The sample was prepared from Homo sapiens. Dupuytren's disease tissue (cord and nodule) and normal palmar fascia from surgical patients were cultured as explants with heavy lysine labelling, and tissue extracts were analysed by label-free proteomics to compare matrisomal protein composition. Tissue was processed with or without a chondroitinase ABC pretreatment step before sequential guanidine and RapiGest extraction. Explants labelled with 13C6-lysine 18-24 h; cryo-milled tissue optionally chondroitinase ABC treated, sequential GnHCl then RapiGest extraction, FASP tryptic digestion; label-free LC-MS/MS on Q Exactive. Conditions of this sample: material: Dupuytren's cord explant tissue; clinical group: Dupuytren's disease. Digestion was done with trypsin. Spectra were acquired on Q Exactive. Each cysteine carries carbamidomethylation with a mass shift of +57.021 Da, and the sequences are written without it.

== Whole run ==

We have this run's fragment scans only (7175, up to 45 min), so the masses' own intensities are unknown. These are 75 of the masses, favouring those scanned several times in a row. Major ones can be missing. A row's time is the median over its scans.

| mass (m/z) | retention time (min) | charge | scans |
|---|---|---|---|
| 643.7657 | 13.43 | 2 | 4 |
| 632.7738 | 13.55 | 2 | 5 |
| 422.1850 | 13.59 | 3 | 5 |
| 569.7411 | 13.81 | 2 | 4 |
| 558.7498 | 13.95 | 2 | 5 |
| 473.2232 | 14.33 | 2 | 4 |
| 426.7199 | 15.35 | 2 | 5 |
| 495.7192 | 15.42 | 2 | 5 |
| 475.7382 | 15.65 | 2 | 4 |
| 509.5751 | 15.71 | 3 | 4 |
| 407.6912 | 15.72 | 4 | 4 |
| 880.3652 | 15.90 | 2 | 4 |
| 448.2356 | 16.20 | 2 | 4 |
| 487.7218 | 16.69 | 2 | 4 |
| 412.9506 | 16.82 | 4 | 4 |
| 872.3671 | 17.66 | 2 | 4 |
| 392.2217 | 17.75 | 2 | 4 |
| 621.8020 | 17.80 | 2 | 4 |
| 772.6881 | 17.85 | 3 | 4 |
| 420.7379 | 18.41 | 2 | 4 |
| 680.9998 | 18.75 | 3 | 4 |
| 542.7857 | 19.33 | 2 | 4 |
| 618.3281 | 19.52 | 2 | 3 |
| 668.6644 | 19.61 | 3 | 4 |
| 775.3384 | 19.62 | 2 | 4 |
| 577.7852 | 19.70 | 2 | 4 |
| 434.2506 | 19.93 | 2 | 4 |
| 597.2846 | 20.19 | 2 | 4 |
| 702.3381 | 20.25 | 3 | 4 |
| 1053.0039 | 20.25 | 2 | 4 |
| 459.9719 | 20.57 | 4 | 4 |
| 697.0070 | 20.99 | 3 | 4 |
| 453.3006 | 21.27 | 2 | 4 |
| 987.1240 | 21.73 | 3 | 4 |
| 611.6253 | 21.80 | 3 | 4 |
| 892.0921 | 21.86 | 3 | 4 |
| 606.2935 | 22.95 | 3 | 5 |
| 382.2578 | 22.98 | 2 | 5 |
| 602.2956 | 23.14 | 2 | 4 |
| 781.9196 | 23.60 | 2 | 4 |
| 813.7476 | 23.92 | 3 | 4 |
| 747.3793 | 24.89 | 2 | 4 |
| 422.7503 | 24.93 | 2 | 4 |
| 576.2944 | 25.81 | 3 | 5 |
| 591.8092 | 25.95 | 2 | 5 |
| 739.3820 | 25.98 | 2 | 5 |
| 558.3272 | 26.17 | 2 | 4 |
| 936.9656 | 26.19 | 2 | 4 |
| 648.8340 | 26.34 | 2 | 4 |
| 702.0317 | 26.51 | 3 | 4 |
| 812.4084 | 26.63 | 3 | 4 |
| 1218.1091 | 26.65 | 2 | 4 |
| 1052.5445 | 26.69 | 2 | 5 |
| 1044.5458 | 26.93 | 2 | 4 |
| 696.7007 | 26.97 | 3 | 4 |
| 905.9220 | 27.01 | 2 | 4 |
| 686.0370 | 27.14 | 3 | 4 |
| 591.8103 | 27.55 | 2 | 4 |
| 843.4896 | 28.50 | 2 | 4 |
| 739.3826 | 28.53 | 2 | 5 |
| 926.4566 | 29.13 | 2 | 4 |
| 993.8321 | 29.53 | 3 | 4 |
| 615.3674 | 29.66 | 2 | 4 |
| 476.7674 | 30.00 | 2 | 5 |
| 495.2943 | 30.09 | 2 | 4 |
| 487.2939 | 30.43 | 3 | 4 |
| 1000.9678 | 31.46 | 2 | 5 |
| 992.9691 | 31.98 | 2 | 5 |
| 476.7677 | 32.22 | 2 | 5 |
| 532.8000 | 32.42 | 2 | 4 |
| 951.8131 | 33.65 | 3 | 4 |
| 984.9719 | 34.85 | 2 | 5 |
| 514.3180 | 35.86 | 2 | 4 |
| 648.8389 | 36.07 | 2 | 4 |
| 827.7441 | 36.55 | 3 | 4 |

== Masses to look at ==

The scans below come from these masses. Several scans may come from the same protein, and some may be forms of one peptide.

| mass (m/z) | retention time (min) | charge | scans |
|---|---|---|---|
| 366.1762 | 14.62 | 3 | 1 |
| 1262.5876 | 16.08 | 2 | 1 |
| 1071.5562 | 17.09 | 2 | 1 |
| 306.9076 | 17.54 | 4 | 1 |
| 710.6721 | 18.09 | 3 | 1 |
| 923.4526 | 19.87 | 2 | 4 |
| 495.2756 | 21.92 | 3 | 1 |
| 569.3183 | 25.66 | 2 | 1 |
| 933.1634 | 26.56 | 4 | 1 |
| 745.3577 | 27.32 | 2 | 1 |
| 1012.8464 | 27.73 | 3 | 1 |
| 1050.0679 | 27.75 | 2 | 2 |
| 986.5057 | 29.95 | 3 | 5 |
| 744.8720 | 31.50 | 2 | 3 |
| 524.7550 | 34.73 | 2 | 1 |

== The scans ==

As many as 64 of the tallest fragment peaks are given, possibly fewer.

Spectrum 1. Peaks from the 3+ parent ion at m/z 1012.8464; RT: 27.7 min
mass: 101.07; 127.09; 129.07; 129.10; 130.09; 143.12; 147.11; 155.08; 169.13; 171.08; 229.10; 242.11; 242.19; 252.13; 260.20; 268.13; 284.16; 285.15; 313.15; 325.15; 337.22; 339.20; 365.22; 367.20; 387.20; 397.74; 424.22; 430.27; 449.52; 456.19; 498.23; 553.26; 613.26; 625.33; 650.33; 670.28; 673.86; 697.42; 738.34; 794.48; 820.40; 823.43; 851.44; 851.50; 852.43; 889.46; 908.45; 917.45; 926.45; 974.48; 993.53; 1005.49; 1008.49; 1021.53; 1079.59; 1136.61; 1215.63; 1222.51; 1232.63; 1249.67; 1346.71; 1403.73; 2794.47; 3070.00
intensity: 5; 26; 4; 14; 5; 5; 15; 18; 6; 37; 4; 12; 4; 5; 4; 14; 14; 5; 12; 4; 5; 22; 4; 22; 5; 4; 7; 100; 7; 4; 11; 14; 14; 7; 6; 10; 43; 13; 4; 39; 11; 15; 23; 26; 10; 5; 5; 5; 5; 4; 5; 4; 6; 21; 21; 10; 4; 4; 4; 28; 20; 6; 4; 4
Candidate: GIP(ox)GPVGEQGLP(ox)GAAGQDGPP(ox)GPMGPPGLP(ox)GLK
Reliability: 70%
Next best: none of these (confidence 30%)
Explained peaks: 101.07 is Q immonium, 127.09 is internal-GP-CO, 129.07 is internal-GA, 129.10 is y1-H2O, 130.09 is y1-NH3, 143.12 is a2, 147.11 is y1, 155.08 is internal-GP, 171.08 is internal-P(ox)G, 229.10 is internal-PM, 242.11 is internal-P(ox)GA, 242.19 is y2-H2O, 252.13 is internal-GPP, 260.20 is y2, 268.13 is internal-P(ox)GP, 284.16 is b3, 313.15 is internal-P(ox)GAA, 325.15 is internal-GPP(ox)G, 365.22 is internal-PPGL, 367.20 is internal-P(ox)GPV, 397.74 is y8(2+), 424.22 is internal-P(ox)GPVG, 430.27 is y4, 456.19 is internal-P(ox)GPMG, 498.23 is internal-P(ox)GAAGQ, 553.26 is internal-P(ox)GPVGE, 625.33 is y13(2+), 673.86 is y14(2+), 697.42 is y7, 794.48 is y8, 851.50 is y9, 852.43 is y18(2+), 908.45 is b10, 1008.49 is y22(2+), 1021.53 is b11, 1079.59 is y11, 1136.61 is y12, 1232.63 is y13-NH3, 1249.67 is y13, 1346.71 is y14, 1403.73 is y15

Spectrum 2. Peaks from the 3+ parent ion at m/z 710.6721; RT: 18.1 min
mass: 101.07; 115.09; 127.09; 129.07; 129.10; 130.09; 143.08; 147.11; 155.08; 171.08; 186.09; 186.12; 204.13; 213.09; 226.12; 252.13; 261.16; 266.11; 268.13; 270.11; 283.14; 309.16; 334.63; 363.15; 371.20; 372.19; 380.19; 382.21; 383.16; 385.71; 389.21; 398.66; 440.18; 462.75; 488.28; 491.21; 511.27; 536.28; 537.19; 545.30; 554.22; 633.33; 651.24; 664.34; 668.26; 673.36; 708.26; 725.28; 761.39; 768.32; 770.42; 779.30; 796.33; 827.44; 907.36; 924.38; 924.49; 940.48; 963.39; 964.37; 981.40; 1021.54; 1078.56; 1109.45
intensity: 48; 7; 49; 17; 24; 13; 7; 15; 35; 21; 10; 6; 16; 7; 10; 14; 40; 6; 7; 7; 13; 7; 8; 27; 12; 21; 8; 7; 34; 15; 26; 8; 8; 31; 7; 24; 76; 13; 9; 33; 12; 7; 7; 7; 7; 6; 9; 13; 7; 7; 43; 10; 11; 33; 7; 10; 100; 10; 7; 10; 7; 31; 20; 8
Candidate: GAPGP(ox)DGNNGAQGPPGPQGVQGGK
Reliability: 55%
Next best: GAP(ox)GPDGNNGAQGPPGPQGVQGGK (confidence 10%); none of these (confidence 35%)
Explained peaks for the leading candidate: 101.07 is a2, 127.09 is internal-PG-CO, 129.07 is b2, 129.10 is y1-H2O, 130.09 is y1-NH3, 143.08 is internal-GP(ox)-CO, 147.11 is y1, 155.08 is internal-PG, 171.08 is internal-GP(ox), 186.09 is internal-QG, 186.12 is y2-H2O, 204.13 is y2, 226.12 is b3, 252.13 is internal-GPP, 261.16 is y3, 268.13 is internal-PGP(ox), 283.14 is b4, 309.16 is internal-GPPG, 371.20 is y4-H2O, 372.19 is y4-NH3, 380.19 is internal-QGPP, 382.21 is internal-PQGV, 383.16 is internal-PGP(ox)D, 385.71 is y8(2+), 389.21 is y4, 440.18 is internal-PGP(ox)DG, 462.75 is y10(2+), 488.28 is y5, 511.27 is y11(2+), 536.28 is internal-PGPQGV, 545.30 is y6, 554.22 is internal-PGP(ox)DGN, 673.36 is y7, 768.32 is a9, 770.42 is y8, 779.30 is b9-NH3, 796.33 is b9, 827.44 is y9, 907.36 is b11-NH3, 924.38 is b11, 924.49 is y10, 1021.54 is y11, 1078.56 is y12, 1109.45 is b13

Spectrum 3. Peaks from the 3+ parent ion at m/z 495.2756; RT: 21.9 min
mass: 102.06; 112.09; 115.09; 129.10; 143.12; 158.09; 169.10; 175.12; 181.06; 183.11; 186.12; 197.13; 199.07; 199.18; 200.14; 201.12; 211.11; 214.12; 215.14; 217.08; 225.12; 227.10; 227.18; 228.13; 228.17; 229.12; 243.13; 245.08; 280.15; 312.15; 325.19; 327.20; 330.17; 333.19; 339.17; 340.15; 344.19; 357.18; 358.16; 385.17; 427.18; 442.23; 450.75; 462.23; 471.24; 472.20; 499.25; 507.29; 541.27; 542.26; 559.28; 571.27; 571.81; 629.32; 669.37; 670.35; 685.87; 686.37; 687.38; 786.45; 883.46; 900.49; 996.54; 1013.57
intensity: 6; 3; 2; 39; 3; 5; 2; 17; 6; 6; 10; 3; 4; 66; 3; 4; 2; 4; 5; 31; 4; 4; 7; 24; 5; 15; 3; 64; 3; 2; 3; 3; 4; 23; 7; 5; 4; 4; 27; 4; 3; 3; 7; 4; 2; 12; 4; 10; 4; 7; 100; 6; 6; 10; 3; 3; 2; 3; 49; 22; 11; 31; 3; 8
Candidate: IIDELNVKPEGTR
Reliability: 99%
Explained peaks: 102.06 is E immonium, 112.09 is R-NH3 immonium, 158.09 is y1-NH3, 175.12 is y1, 186.12 is internal-NV-CO, 199.18 is a2, 200.14 is internal-LN-CO, 201.12 is internal-ID-CO, 214.12 is internal-NV, 215.14 is internal-EL-CO, 217.08 is internal-DE-CO, 225.12 is internal-EL-H2O, 227.10 is internal-PE, 227.18 is b2, 228.13 is internal-LN, 228.17 is internal-VK, 229.12 is internal-ID, 243.13 is internal-EL, 245.08 is internal-DE, 280.15 is y5(2+), 327.20 is internal-LNV, 333.19 is y3, 339.17 is internal-ELN-H2O, 340.15 is internal-IDE-H2O, 344.19 is y6(2+), 357.18 is internal-ELN, 358.16 is internal-IDE, 385.17 is internal-PEGT, 442.23 is y8-NH3(2+), 450.75 is y8(2+), 462.23 is y4, 471.24 is b4, 472.20 is internal-DELN, 507.29 is y9(2+), 541.27 is y5-H2O, 542.26 is y5-NH3, 559.28 is y5, 571.81 is y10(2+), 629.32 is y11(2+), 669.37 is y6-H2O, 670.35 is y6-NH3, 685.87 is y12(2+), 686.37 is y12(2+) M+1, 687.38 is y6, 786.45 is y7, 883.46 is y8-NH3, 900.49 is y8, 996.54 is y9-NH3, 1013.57 is y9

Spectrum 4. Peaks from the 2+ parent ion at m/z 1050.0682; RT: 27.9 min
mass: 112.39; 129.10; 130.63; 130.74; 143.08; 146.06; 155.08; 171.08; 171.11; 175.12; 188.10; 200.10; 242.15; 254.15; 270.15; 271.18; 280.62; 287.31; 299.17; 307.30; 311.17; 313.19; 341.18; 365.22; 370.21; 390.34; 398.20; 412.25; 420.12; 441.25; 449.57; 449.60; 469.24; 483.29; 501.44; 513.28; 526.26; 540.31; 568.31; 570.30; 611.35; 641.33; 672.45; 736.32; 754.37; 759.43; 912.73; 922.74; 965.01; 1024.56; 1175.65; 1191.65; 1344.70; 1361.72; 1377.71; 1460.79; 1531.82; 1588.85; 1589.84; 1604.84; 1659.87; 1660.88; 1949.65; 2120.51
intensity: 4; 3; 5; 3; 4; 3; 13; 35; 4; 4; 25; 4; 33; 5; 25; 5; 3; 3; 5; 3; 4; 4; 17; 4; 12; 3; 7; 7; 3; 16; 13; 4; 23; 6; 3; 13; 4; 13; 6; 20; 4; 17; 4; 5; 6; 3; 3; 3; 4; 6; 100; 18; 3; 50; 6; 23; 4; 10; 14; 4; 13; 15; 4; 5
Candidate: GLP(ox)GVAGAVGEPGPLGIAGPP(ox)GAR
Reliability: 70%
Next best: none of these (confidence 30%)
Explained peaks: 143.08 is internal-P(ox)G-CO, 155.08 is internal-PG, 171.08 is internal-P(ox)G, 171.11 is b2, 175.12 is y1, 200.10 is internal-AGA, 242.15 is internal-GIA, 270.15 is internal-P(ox)GV, 299.17 is internal-VAGA, 313.19 is a4, 341.18 is b4, 365.22 is internal-PGPL, 398.20 is internal-P(ox)GVAG, 469.24 is internal-P(ox)GVAGA, 513.28 is y5, 540.31 is a7, 568.31 is b7, 570.30 is y6, 641.33 is y7, 965.01 is y22(2+), 1175.65 is y13, 1344.70 is y15-NH3, 1361.72 is y15, 1460.79 is y16, 1531.82 is y17, 1588.85 is y18, 1659.87 is y19, 1660.88 is y19 M+1

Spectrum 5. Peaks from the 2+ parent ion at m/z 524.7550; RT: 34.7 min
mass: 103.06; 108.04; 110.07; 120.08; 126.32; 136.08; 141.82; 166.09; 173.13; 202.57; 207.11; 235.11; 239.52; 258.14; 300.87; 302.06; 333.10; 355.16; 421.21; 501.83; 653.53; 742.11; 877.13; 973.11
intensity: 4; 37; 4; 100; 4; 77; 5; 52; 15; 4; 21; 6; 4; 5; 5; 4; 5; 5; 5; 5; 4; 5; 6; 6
Candidate: no confident match

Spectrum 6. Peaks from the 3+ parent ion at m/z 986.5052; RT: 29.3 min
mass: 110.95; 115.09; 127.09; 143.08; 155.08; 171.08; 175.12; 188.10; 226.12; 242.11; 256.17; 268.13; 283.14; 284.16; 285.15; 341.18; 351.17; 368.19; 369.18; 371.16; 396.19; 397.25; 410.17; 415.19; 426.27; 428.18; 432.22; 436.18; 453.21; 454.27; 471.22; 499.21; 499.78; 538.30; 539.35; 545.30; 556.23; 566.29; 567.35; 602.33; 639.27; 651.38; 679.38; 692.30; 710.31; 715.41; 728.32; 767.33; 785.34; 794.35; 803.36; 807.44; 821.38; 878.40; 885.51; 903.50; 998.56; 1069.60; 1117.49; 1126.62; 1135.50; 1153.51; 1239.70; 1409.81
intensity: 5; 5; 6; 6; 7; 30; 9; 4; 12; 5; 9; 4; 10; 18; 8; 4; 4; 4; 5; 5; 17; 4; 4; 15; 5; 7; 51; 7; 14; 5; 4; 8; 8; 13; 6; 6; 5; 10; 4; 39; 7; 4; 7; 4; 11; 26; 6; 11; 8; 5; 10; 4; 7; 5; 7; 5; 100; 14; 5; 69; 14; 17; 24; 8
Candidate: GPSGEAGTAGPP(ox)GTP(ox)GPQGLLGAP(ox)GILGLP(ox)GSR
Reliability: 65%
Next best: none of these (confidence 35%)
Explained peaks: 127.09 is a2, 143.08 is internal-P(ox)G-CO, 155.08 is b2, 171.08 is internal-P(ox)G, 175.12 is y1, 226.12 is internal-PQ, 242.11 is b3, 268.13 is internal-GPP(ox), 283.14 is internal-GPQ, 284.16 is internal-P(ox)GI, 341.18 is internal-GLP(ox)G, 369.18 is internal-PP(ox)GT, 371.16 is internal-PSGE, 396.19 is internal-P(ox)GPQ, 397.25 is internal-P(ox)GIL, 410.17 is b5-H2O, 415.19 is y4-NH3, 428.18 is b5, 432.22 is y4, 453.21 is internal-P(ox)GPQG, 454.27 is internal-P(ox)GILG, 471.22 is a6, 499.21 is b6, 499.78 is y10(2+), 545.30 is y5, 556.23 is b7, 566.29 is internal-P(ox)GPQGL, 567.35 is internal-P(ox)GILGL, 602.33 is y6, 639.27 is b8-H2O, 710.31 is b9-H2O, 715.41 is y7, 728.32 is b9, 767.33 is b10-H2O, 785.34 is b10, 885.51 is y9, 998.56 is y10, 1069.60 is y11, 1126.62 is y12, 1135.50 is b14-H2O, 1153.51 is b14, 1239.70 is y13, 1409.81 is y15

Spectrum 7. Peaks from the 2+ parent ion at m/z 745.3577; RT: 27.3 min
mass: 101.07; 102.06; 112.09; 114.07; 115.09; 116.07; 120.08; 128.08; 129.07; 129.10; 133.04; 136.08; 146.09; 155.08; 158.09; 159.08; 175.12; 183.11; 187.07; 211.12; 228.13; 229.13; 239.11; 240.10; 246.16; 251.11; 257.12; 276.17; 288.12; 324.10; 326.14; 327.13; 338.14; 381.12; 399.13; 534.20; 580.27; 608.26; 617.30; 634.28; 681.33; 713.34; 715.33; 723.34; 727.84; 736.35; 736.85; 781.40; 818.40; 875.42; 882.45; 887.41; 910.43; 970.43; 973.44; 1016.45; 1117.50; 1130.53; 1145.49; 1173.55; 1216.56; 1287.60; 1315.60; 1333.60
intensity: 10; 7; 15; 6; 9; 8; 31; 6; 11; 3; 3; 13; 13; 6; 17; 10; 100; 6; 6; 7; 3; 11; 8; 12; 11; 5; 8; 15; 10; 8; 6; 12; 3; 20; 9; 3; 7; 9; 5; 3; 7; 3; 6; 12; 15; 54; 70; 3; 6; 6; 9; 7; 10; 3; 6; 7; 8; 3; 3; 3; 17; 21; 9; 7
Candidate: QQSLETAMSFVAR with a sodium ion in place of a proton (+21.982 Da) (unlocalised)
Reliability: 90%
Explained peaks: 101.07 is a1, 112.09 is R-NH3 immonium, 120.08 is F immonium, 158.09 is y1-NH3, 175.12 is y1, 229.13 is a2, 239.11 is b2-H2O, 240.10 is b2-NH3, 246.16 is y2, 257.12 is b2, 326.14 is b3-H2O, 327.13 is b3-NH3, 580.27 is a5, 608.26 is b5, 617.30 is y11(2+), 681.33 is y12(2+), 736.35 is precursor-H2O(2+), 736.85 is precursor-NH3(2+), 781.40 is y7, 882.45 is y8, 1016.45 is y9-NH3, 1117.50 is a10, 1145.49 is b10, 1216.56 is y11-NH3, 1287.60 is a12, 1315.60 is b12

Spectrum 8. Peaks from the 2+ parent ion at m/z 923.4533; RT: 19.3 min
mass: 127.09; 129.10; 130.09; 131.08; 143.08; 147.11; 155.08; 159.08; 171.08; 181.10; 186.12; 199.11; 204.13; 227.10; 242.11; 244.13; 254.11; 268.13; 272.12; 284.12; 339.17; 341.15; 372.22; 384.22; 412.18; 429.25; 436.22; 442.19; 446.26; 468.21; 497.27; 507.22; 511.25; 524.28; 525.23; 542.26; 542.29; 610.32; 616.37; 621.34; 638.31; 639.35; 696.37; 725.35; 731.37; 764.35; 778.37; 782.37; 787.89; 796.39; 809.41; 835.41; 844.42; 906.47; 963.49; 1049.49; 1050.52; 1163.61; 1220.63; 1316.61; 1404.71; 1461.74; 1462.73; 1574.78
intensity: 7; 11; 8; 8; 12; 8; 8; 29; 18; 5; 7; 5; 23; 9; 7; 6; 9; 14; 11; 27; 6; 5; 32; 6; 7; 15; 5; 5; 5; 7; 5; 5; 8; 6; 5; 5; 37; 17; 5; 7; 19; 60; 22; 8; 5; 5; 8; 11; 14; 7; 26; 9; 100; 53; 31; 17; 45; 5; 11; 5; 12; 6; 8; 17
Candidate: TGP(ox)P(ox)GPSGISGPP(ox)GPP(ox)GPAGK
Reliability: 75%
Next best: none of these (confidence 25%)
Explained peaks: 127.09 is internal-GP-CO, 129.10 is y1-H2O, 130.09 is y1-NH3, 131.08 is a2, 143.08 is internal-GP(ox)-CO, 147.11 is y1, 155.08 is internal-GP, 159.08 is b2, 171.08 is internal-GP(ox), 186.12 is y2-H2O, 199.11 is internal-P(ox)P(ox)-CO, 204.13 is y2, 227.10 is internal-P(ox)P(ox), 242.11 is internal-GPS, 244.13 is a3, 254.11 is b3-H2O, 268.13 is internal-P(ox)GP, 272.12 is b3, 284.12 is internal-GP(ox)P(ox), 339.17 is internal-P(ox)GPA, 341.15 is internal-GP(ox)P(ox)G, 372.22 is y4, 412.18 is internal-P(ox)GPSG, 429.25 is y5, 436.22 is internal-PP(ox)GPA, 442.19 is b5, 468.21 is internal-P(ox)P(ox)GPS, 525.23 is internal-P(ox)P(ox)GPSG, 542.29 is y6, 639.35 is y7, 696.37 is y8, 731.37 is y17(2+), 778.37 is b9-H2O, 787.89 is y18(2+), 796.39 is b9, 809.41 is y9, 835.41 is y19-H2O(2+), 844.42 is y19(2+), 906.47 is y10, 963.49 is y11, 1050.52 is y12, 1163.61 is y13, 1220.63 is y14, 1404.71 is y16, 1461.74 is y17, 1462.73 is y17 M+1, 1574.78 is y18

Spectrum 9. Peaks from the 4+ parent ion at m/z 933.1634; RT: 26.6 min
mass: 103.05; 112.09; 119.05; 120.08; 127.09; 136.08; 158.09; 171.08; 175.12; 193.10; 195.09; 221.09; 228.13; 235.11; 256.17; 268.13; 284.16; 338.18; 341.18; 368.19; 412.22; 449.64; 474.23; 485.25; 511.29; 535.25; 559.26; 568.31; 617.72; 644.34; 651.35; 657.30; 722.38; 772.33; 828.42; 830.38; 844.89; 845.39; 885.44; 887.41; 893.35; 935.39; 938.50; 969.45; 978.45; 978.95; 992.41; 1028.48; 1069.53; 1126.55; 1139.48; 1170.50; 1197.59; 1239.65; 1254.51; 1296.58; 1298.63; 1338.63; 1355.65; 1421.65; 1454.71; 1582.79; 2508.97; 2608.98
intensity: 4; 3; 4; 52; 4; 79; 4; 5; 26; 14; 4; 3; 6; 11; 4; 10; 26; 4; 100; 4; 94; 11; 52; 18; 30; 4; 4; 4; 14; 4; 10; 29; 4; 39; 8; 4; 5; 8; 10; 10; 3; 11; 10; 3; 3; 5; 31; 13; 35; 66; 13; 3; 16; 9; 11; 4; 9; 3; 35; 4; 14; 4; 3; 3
Candidate: GPQGHQGPAGPP(ox)GPP(ox)GP(ox)PGP(ox)PGVSGGGYDFGYDGDFYR
Reliability: 10%
Next best: GPQGHQGPAGP(ox)PGPP(ox)GPP(ox)GP(ox)PGVSGGGYDFGYDGDFYR (confidence 10%); GPQGHQGPAGP(ox)PGPP(ox)GP(ox)PGPP(ox)GVSGGGYDFGYDGDFYR (confidence 10%); none of these (confidence 70%)
Explained peaks for the leading candidate: 112.09 is R-NH3 immonium, 120.08 is F immonium, 127.09 is a2, 136.08 is Y immonium, 158.09 is y1-NH3, 175.12 is y1, 268.13 is internal-GPP(ox), 338.18 is y2, 341.18 is internal-PGVS, 485.25 is y3, 535.25 is internal-PP(ox)GPP(ox)G, 657.30 is y5, 772.33 is y6, 830.38 is b9, 844.89 is b19(2+), 845.39 is b19(2+) M+1, 887.41 is b10, 935.39 is y7, 969.45 is b22-H2O(2+), 978.45 is b22(2+), 978.95 is b22(2+) M+1, 992.41 is y8, 1139.48 is y9, 1254.51 is y10, 1421.65 is b16

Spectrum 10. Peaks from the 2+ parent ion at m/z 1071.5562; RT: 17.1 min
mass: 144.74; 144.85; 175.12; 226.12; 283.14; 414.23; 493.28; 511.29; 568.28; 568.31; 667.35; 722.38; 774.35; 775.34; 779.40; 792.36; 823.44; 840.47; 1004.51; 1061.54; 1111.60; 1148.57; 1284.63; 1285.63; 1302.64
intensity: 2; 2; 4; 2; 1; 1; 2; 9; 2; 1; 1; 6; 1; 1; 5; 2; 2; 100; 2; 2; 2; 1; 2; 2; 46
Candidate: PSPGLQGAGGAACLGKVSSSGKR
Reliability: 40%
Next best: none of these (confidence 60%)
Explained peaks: 175.12 is y1

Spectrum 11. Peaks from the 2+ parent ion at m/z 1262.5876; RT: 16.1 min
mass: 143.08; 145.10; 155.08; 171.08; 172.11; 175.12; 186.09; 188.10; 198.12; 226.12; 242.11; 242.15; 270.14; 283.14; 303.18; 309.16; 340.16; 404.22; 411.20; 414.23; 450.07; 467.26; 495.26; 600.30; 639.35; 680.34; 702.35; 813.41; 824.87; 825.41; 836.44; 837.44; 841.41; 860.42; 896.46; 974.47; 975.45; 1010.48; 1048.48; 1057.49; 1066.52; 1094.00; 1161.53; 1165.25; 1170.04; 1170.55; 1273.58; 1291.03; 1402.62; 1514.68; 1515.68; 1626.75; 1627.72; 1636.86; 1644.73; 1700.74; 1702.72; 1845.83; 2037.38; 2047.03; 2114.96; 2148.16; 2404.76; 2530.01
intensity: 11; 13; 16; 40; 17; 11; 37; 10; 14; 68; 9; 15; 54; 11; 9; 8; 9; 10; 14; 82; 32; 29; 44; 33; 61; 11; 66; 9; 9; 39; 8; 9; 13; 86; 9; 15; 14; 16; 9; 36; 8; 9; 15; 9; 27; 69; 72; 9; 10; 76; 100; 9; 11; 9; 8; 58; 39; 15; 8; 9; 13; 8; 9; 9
Candidate: unidentified

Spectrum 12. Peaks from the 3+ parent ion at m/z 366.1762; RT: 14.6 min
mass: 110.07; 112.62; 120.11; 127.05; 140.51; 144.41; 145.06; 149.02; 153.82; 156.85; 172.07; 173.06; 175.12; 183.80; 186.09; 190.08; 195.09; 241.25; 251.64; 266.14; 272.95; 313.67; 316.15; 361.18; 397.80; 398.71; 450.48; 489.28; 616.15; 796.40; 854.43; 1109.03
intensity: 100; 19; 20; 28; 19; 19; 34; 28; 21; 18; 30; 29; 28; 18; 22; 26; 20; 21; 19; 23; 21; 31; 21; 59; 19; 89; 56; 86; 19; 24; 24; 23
Candidate: DGQP(ox)GHKGER
Reliability: 75%
Next best: none of these (confidence 25%)
Explained peaks: 110.07 is H immonium, 145.06 is a2, 173.06 is b2, 175.12 is y1, 186.09 is internal-GQ, 195.09 is internal-GH, 266.14 is y7(3+), 313.67 is y5(2+), 361.18 is y3, 398.71 is y7(2+), 489.28 is y4, 796.40 is y7

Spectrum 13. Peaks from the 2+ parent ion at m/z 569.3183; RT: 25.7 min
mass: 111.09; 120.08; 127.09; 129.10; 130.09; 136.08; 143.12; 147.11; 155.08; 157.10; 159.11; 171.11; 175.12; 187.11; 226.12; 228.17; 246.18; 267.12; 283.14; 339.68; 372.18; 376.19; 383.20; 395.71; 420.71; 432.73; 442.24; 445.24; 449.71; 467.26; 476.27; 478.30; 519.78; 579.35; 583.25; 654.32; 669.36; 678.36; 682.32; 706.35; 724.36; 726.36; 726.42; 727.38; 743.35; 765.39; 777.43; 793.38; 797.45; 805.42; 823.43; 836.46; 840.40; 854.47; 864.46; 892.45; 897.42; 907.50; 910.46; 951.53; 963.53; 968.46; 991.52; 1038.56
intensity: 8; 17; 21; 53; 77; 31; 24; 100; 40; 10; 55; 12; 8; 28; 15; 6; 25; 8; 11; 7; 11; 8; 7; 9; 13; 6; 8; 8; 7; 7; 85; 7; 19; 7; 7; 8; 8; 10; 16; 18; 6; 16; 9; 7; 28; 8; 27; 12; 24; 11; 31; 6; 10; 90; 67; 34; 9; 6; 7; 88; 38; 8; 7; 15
Candidate: no confident match

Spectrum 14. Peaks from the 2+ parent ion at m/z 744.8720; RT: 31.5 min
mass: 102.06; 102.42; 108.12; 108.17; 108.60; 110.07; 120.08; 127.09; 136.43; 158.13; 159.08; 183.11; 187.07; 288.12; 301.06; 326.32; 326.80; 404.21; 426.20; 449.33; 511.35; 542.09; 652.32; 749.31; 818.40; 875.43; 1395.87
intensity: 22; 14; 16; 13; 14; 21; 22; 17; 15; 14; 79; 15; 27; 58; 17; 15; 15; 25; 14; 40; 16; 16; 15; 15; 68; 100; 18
Candidate: TGEVGAVGPP(ox)GFAGEK
Reliability: 35%
Next best: none of these (confidence 65%)
Explained peaks: 102.06 is E immonium, 120.08 is F immonium, 159.08 is b2, 187.07 is internal-GE, 288.12 is b3, 404.21 is y4, 426.20 is b5-H2O, 818.40 is y8, 875.43 is y9

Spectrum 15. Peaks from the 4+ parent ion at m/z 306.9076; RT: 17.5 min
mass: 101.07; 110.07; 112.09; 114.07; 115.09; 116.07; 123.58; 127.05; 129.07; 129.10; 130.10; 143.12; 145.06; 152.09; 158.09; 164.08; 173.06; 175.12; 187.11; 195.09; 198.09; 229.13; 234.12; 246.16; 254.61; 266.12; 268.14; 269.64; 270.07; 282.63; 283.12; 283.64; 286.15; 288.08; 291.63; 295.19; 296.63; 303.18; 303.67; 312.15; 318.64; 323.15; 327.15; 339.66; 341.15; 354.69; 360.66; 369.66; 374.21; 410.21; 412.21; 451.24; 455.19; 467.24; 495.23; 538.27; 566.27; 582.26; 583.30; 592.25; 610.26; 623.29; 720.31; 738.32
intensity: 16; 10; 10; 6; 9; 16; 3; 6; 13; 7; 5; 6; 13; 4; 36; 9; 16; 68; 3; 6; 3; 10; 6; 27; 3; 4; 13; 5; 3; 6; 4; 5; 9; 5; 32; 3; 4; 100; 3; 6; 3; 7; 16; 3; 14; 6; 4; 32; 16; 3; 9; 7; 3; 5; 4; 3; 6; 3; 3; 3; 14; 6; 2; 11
Candidate: N(deam)GDKGHAGLAGAR
Reliability: 98%
Explained peaks: 101.07 is internal-AG-CO, 110.07 is H immonium, 112.09 is R-NH3 immonium, 123.58 is y2(2+), 129.07 is internal-AG, 145.06 is a2, 152.09 is y3(2+), 158.09 is y1-NH3, 173.06 is b2, 175.12 is y1, 195.09 is internal-GH, 229.13 is y2-NH3, 246.16 is y2, 266.12 is internal-GHA, 270.07 is b3-H2O, 286.15 is y3-NH3, 288.08 is b3, 296.63 is b6-H2O(2+), 303.18 is y3, 323.15 is internal-GHAG, 341.15 is b7(2+), 360.66 is b8-H2O(2+), 369.66 is b8(2+), 374.21 is y4, 455.19 is b5-H2O, 582.26 is a6, 592.25 is b6-H2O, 610.26 is b6, 720.31 is b8-H2O, 738.32 is b8

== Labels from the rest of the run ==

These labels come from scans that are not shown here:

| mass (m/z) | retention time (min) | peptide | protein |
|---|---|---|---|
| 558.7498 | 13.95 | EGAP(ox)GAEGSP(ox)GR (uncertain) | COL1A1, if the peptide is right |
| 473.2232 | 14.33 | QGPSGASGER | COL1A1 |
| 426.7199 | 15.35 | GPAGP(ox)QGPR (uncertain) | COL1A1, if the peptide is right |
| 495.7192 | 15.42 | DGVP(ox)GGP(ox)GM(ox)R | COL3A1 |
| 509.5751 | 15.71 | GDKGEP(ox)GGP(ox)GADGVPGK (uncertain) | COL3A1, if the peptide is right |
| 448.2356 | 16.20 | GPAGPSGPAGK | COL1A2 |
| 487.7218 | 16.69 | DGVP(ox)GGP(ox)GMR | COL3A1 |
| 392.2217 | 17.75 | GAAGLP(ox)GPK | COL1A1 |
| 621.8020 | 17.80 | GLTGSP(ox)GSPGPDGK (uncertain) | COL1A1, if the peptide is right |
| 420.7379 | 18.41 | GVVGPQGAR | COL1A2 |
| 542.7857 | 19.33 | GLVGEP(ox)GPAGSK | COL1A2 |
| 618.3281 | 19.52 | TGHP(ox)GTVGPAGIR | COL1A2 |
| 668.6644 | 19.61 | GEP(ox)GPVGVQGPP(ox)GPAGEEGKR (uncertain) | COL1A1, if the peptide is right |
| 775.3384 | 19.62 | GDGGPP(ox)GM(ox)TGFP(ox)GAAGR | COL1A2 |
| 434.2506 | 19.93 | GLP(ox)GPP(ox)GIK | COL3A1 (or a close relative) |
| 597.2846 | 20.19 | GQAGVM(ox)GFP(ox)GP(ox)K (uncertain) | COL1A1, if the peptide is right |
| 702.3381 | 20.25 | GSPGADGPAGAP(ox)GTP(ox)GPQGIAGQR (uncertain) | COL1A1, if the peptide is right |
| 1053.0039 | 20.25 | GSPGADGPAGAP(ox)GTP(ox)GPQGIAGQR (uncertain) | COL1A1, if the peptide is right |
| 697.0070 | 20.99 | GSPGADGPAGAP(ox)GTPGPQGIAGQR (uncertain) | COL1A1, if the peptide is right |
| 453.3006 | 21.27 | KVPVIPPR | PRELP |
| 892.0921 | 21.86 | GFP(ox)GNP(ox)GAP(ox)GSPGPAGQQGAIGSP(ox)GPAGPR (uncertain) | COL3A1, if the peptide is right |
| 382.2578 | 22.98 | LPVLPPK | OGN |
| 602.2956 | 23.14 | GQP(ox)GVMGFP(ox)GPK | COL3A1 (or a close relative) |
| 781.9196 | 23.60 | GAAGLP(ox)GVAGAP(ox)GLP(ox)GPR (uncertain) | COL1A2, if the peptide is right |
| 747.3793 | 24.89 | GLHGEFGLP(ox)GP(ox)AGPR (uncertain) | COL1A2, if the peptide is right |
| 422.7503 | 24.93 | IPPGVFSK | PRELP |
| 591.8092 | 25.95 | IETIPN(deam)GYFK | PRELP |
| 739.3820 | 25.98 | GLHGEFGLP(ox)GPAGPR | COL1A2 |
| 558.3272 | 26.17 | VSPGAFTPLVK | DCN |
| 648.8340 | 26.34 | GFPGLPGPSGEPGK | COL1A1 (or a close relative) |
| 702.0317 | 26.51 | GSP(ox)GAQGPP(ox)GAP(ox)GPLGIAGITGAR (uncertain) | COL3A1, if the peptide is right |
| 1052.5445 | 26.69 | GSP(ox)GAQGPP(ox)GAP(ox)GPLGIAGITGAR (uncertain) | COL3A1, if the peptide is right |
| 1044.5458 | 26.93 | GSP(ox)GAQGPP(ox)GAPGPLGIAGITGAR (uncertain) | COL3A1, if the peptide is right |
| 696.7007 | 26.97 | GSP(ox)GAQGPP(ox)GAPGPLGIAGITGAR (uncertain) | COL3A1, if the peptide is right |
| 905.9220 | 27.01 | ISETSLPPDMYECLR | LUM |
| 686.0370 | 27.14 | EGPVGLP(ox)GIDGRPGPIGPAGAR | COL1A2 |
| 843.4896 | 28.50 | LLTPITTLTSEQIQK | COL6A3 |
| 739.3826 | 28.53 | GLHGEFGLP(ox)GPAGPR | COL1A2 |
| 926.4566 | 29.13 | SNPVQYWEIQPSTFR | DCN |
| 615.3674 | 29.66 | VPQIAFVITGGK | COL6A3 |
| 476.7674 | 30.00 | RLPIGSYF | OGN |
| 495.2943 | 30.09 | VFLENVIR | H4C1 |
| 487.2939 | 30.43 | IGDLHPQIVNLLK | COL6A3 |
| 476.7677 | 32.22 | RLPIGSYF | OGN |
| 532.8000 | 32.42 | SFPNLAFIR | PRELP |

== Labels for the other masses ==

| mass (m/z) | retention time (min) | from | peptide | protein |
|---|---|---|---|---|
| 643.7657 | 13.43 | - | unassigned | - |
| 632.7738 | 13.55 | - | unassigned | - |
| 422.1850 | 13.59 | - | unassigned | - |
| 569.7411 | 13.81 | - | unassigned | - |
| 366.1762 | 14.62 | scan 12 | DGQP(ox)GHKGER (uncertain) | COL1A2, if the peptide is right |
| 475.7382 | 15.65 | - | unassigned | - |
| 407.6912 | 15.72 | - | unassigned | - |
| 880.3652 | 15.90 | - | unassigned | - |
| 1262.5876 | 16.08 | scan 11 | unassigned | - |
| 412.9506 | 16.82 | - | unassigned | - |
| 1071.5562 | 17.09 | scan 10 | PSPGLQGAGGAACLGKVSSSGKR (only a guess) | - |
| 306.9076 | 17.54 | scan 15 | N(deam)GDKGHAGLAGAR | COL1A2 |
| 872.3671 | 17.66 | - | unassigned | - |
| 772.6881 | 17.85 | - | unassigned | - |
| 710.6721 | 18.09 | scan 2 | GAPGP(ox)DGNNGAQGPPGPQGVQGGK (uncertain) | COL1A2, if the peptide is right |
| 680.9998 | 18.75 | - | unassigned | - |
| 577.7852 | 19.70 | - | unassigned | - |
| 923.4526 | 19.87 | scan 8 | TGP(ox)P(ox)GPSGISGPP(ox)GPP(ox)GPAGK (uncertain) | COL1A2, if the peptide is right |
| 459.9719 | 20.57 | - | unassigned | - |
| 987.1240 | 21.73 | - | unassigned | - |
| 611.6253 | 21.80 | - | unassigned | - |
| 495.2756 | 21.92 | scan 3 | IIDELNVKPEGTR | COL6A3 |
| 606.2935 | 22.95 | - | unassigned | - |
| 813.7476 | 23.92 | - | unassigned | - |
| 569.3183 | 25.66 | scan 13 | unassigned | - |
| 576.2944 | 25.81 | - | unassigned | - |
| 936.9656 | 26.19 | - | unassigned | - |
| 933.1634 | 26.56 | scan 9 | GPQGHQGPAGPP(ox)GPP(ox)GP(ox)PGP(ox)PGVSGGGYDFGYDGDFYR (only a guess) | COL1A2, if the peptide is right |
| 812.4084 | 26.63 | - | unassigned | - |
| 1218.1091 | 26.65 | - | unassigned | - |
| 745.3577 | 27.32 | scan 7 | QQSLETAMSFVAR + a sodium ion in place of a proton (+21.982 Da) (site open) | COL6A3 |
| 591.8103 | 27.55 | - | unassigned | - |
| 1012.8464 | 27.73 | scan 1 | GIP(ox)GPVGEQGLP(ox)GAAGQDGPP(ox)GPMGPPGLP(ox)GLK (uncertain) | COL11A1, if the peptide is right |
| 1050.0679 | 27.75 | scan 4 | GLP(ox)GVAGAVGEPGPLGIAGPP(ox)GAR (uncertain) | COL1A2, if the peptide is right |
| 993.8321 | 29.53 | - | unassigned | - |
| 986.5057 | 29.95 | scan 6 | GPSGEAGTAGPP(ox)GTP(ox)GPQGLLGAP(ox)GILGLP(ox)GSR (uncertain) | COL1A2, if the peptide is right |
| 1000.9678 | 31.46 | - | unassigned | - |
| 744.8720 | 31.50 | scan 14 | TGEVGAVGPP(ox)GFAGEK (only a guess) | COL1A2, if the peptide is right |
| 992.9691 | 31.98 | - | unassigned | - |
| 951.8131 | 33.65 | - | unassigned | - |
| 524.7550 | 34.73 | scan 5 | unassigned | - |
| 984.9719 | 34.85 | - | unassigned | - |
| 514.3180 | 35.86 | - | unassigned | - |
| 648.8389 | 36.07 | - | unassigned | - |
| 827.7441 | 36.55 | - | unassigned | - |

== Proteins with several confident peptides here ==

- Scans 3 and 7: 2 peptides of Collagen alpha-3(VI) chain (COL6A3, P12111). These scans cover residues 862-874 and 2484-2496 of its 3177 residues.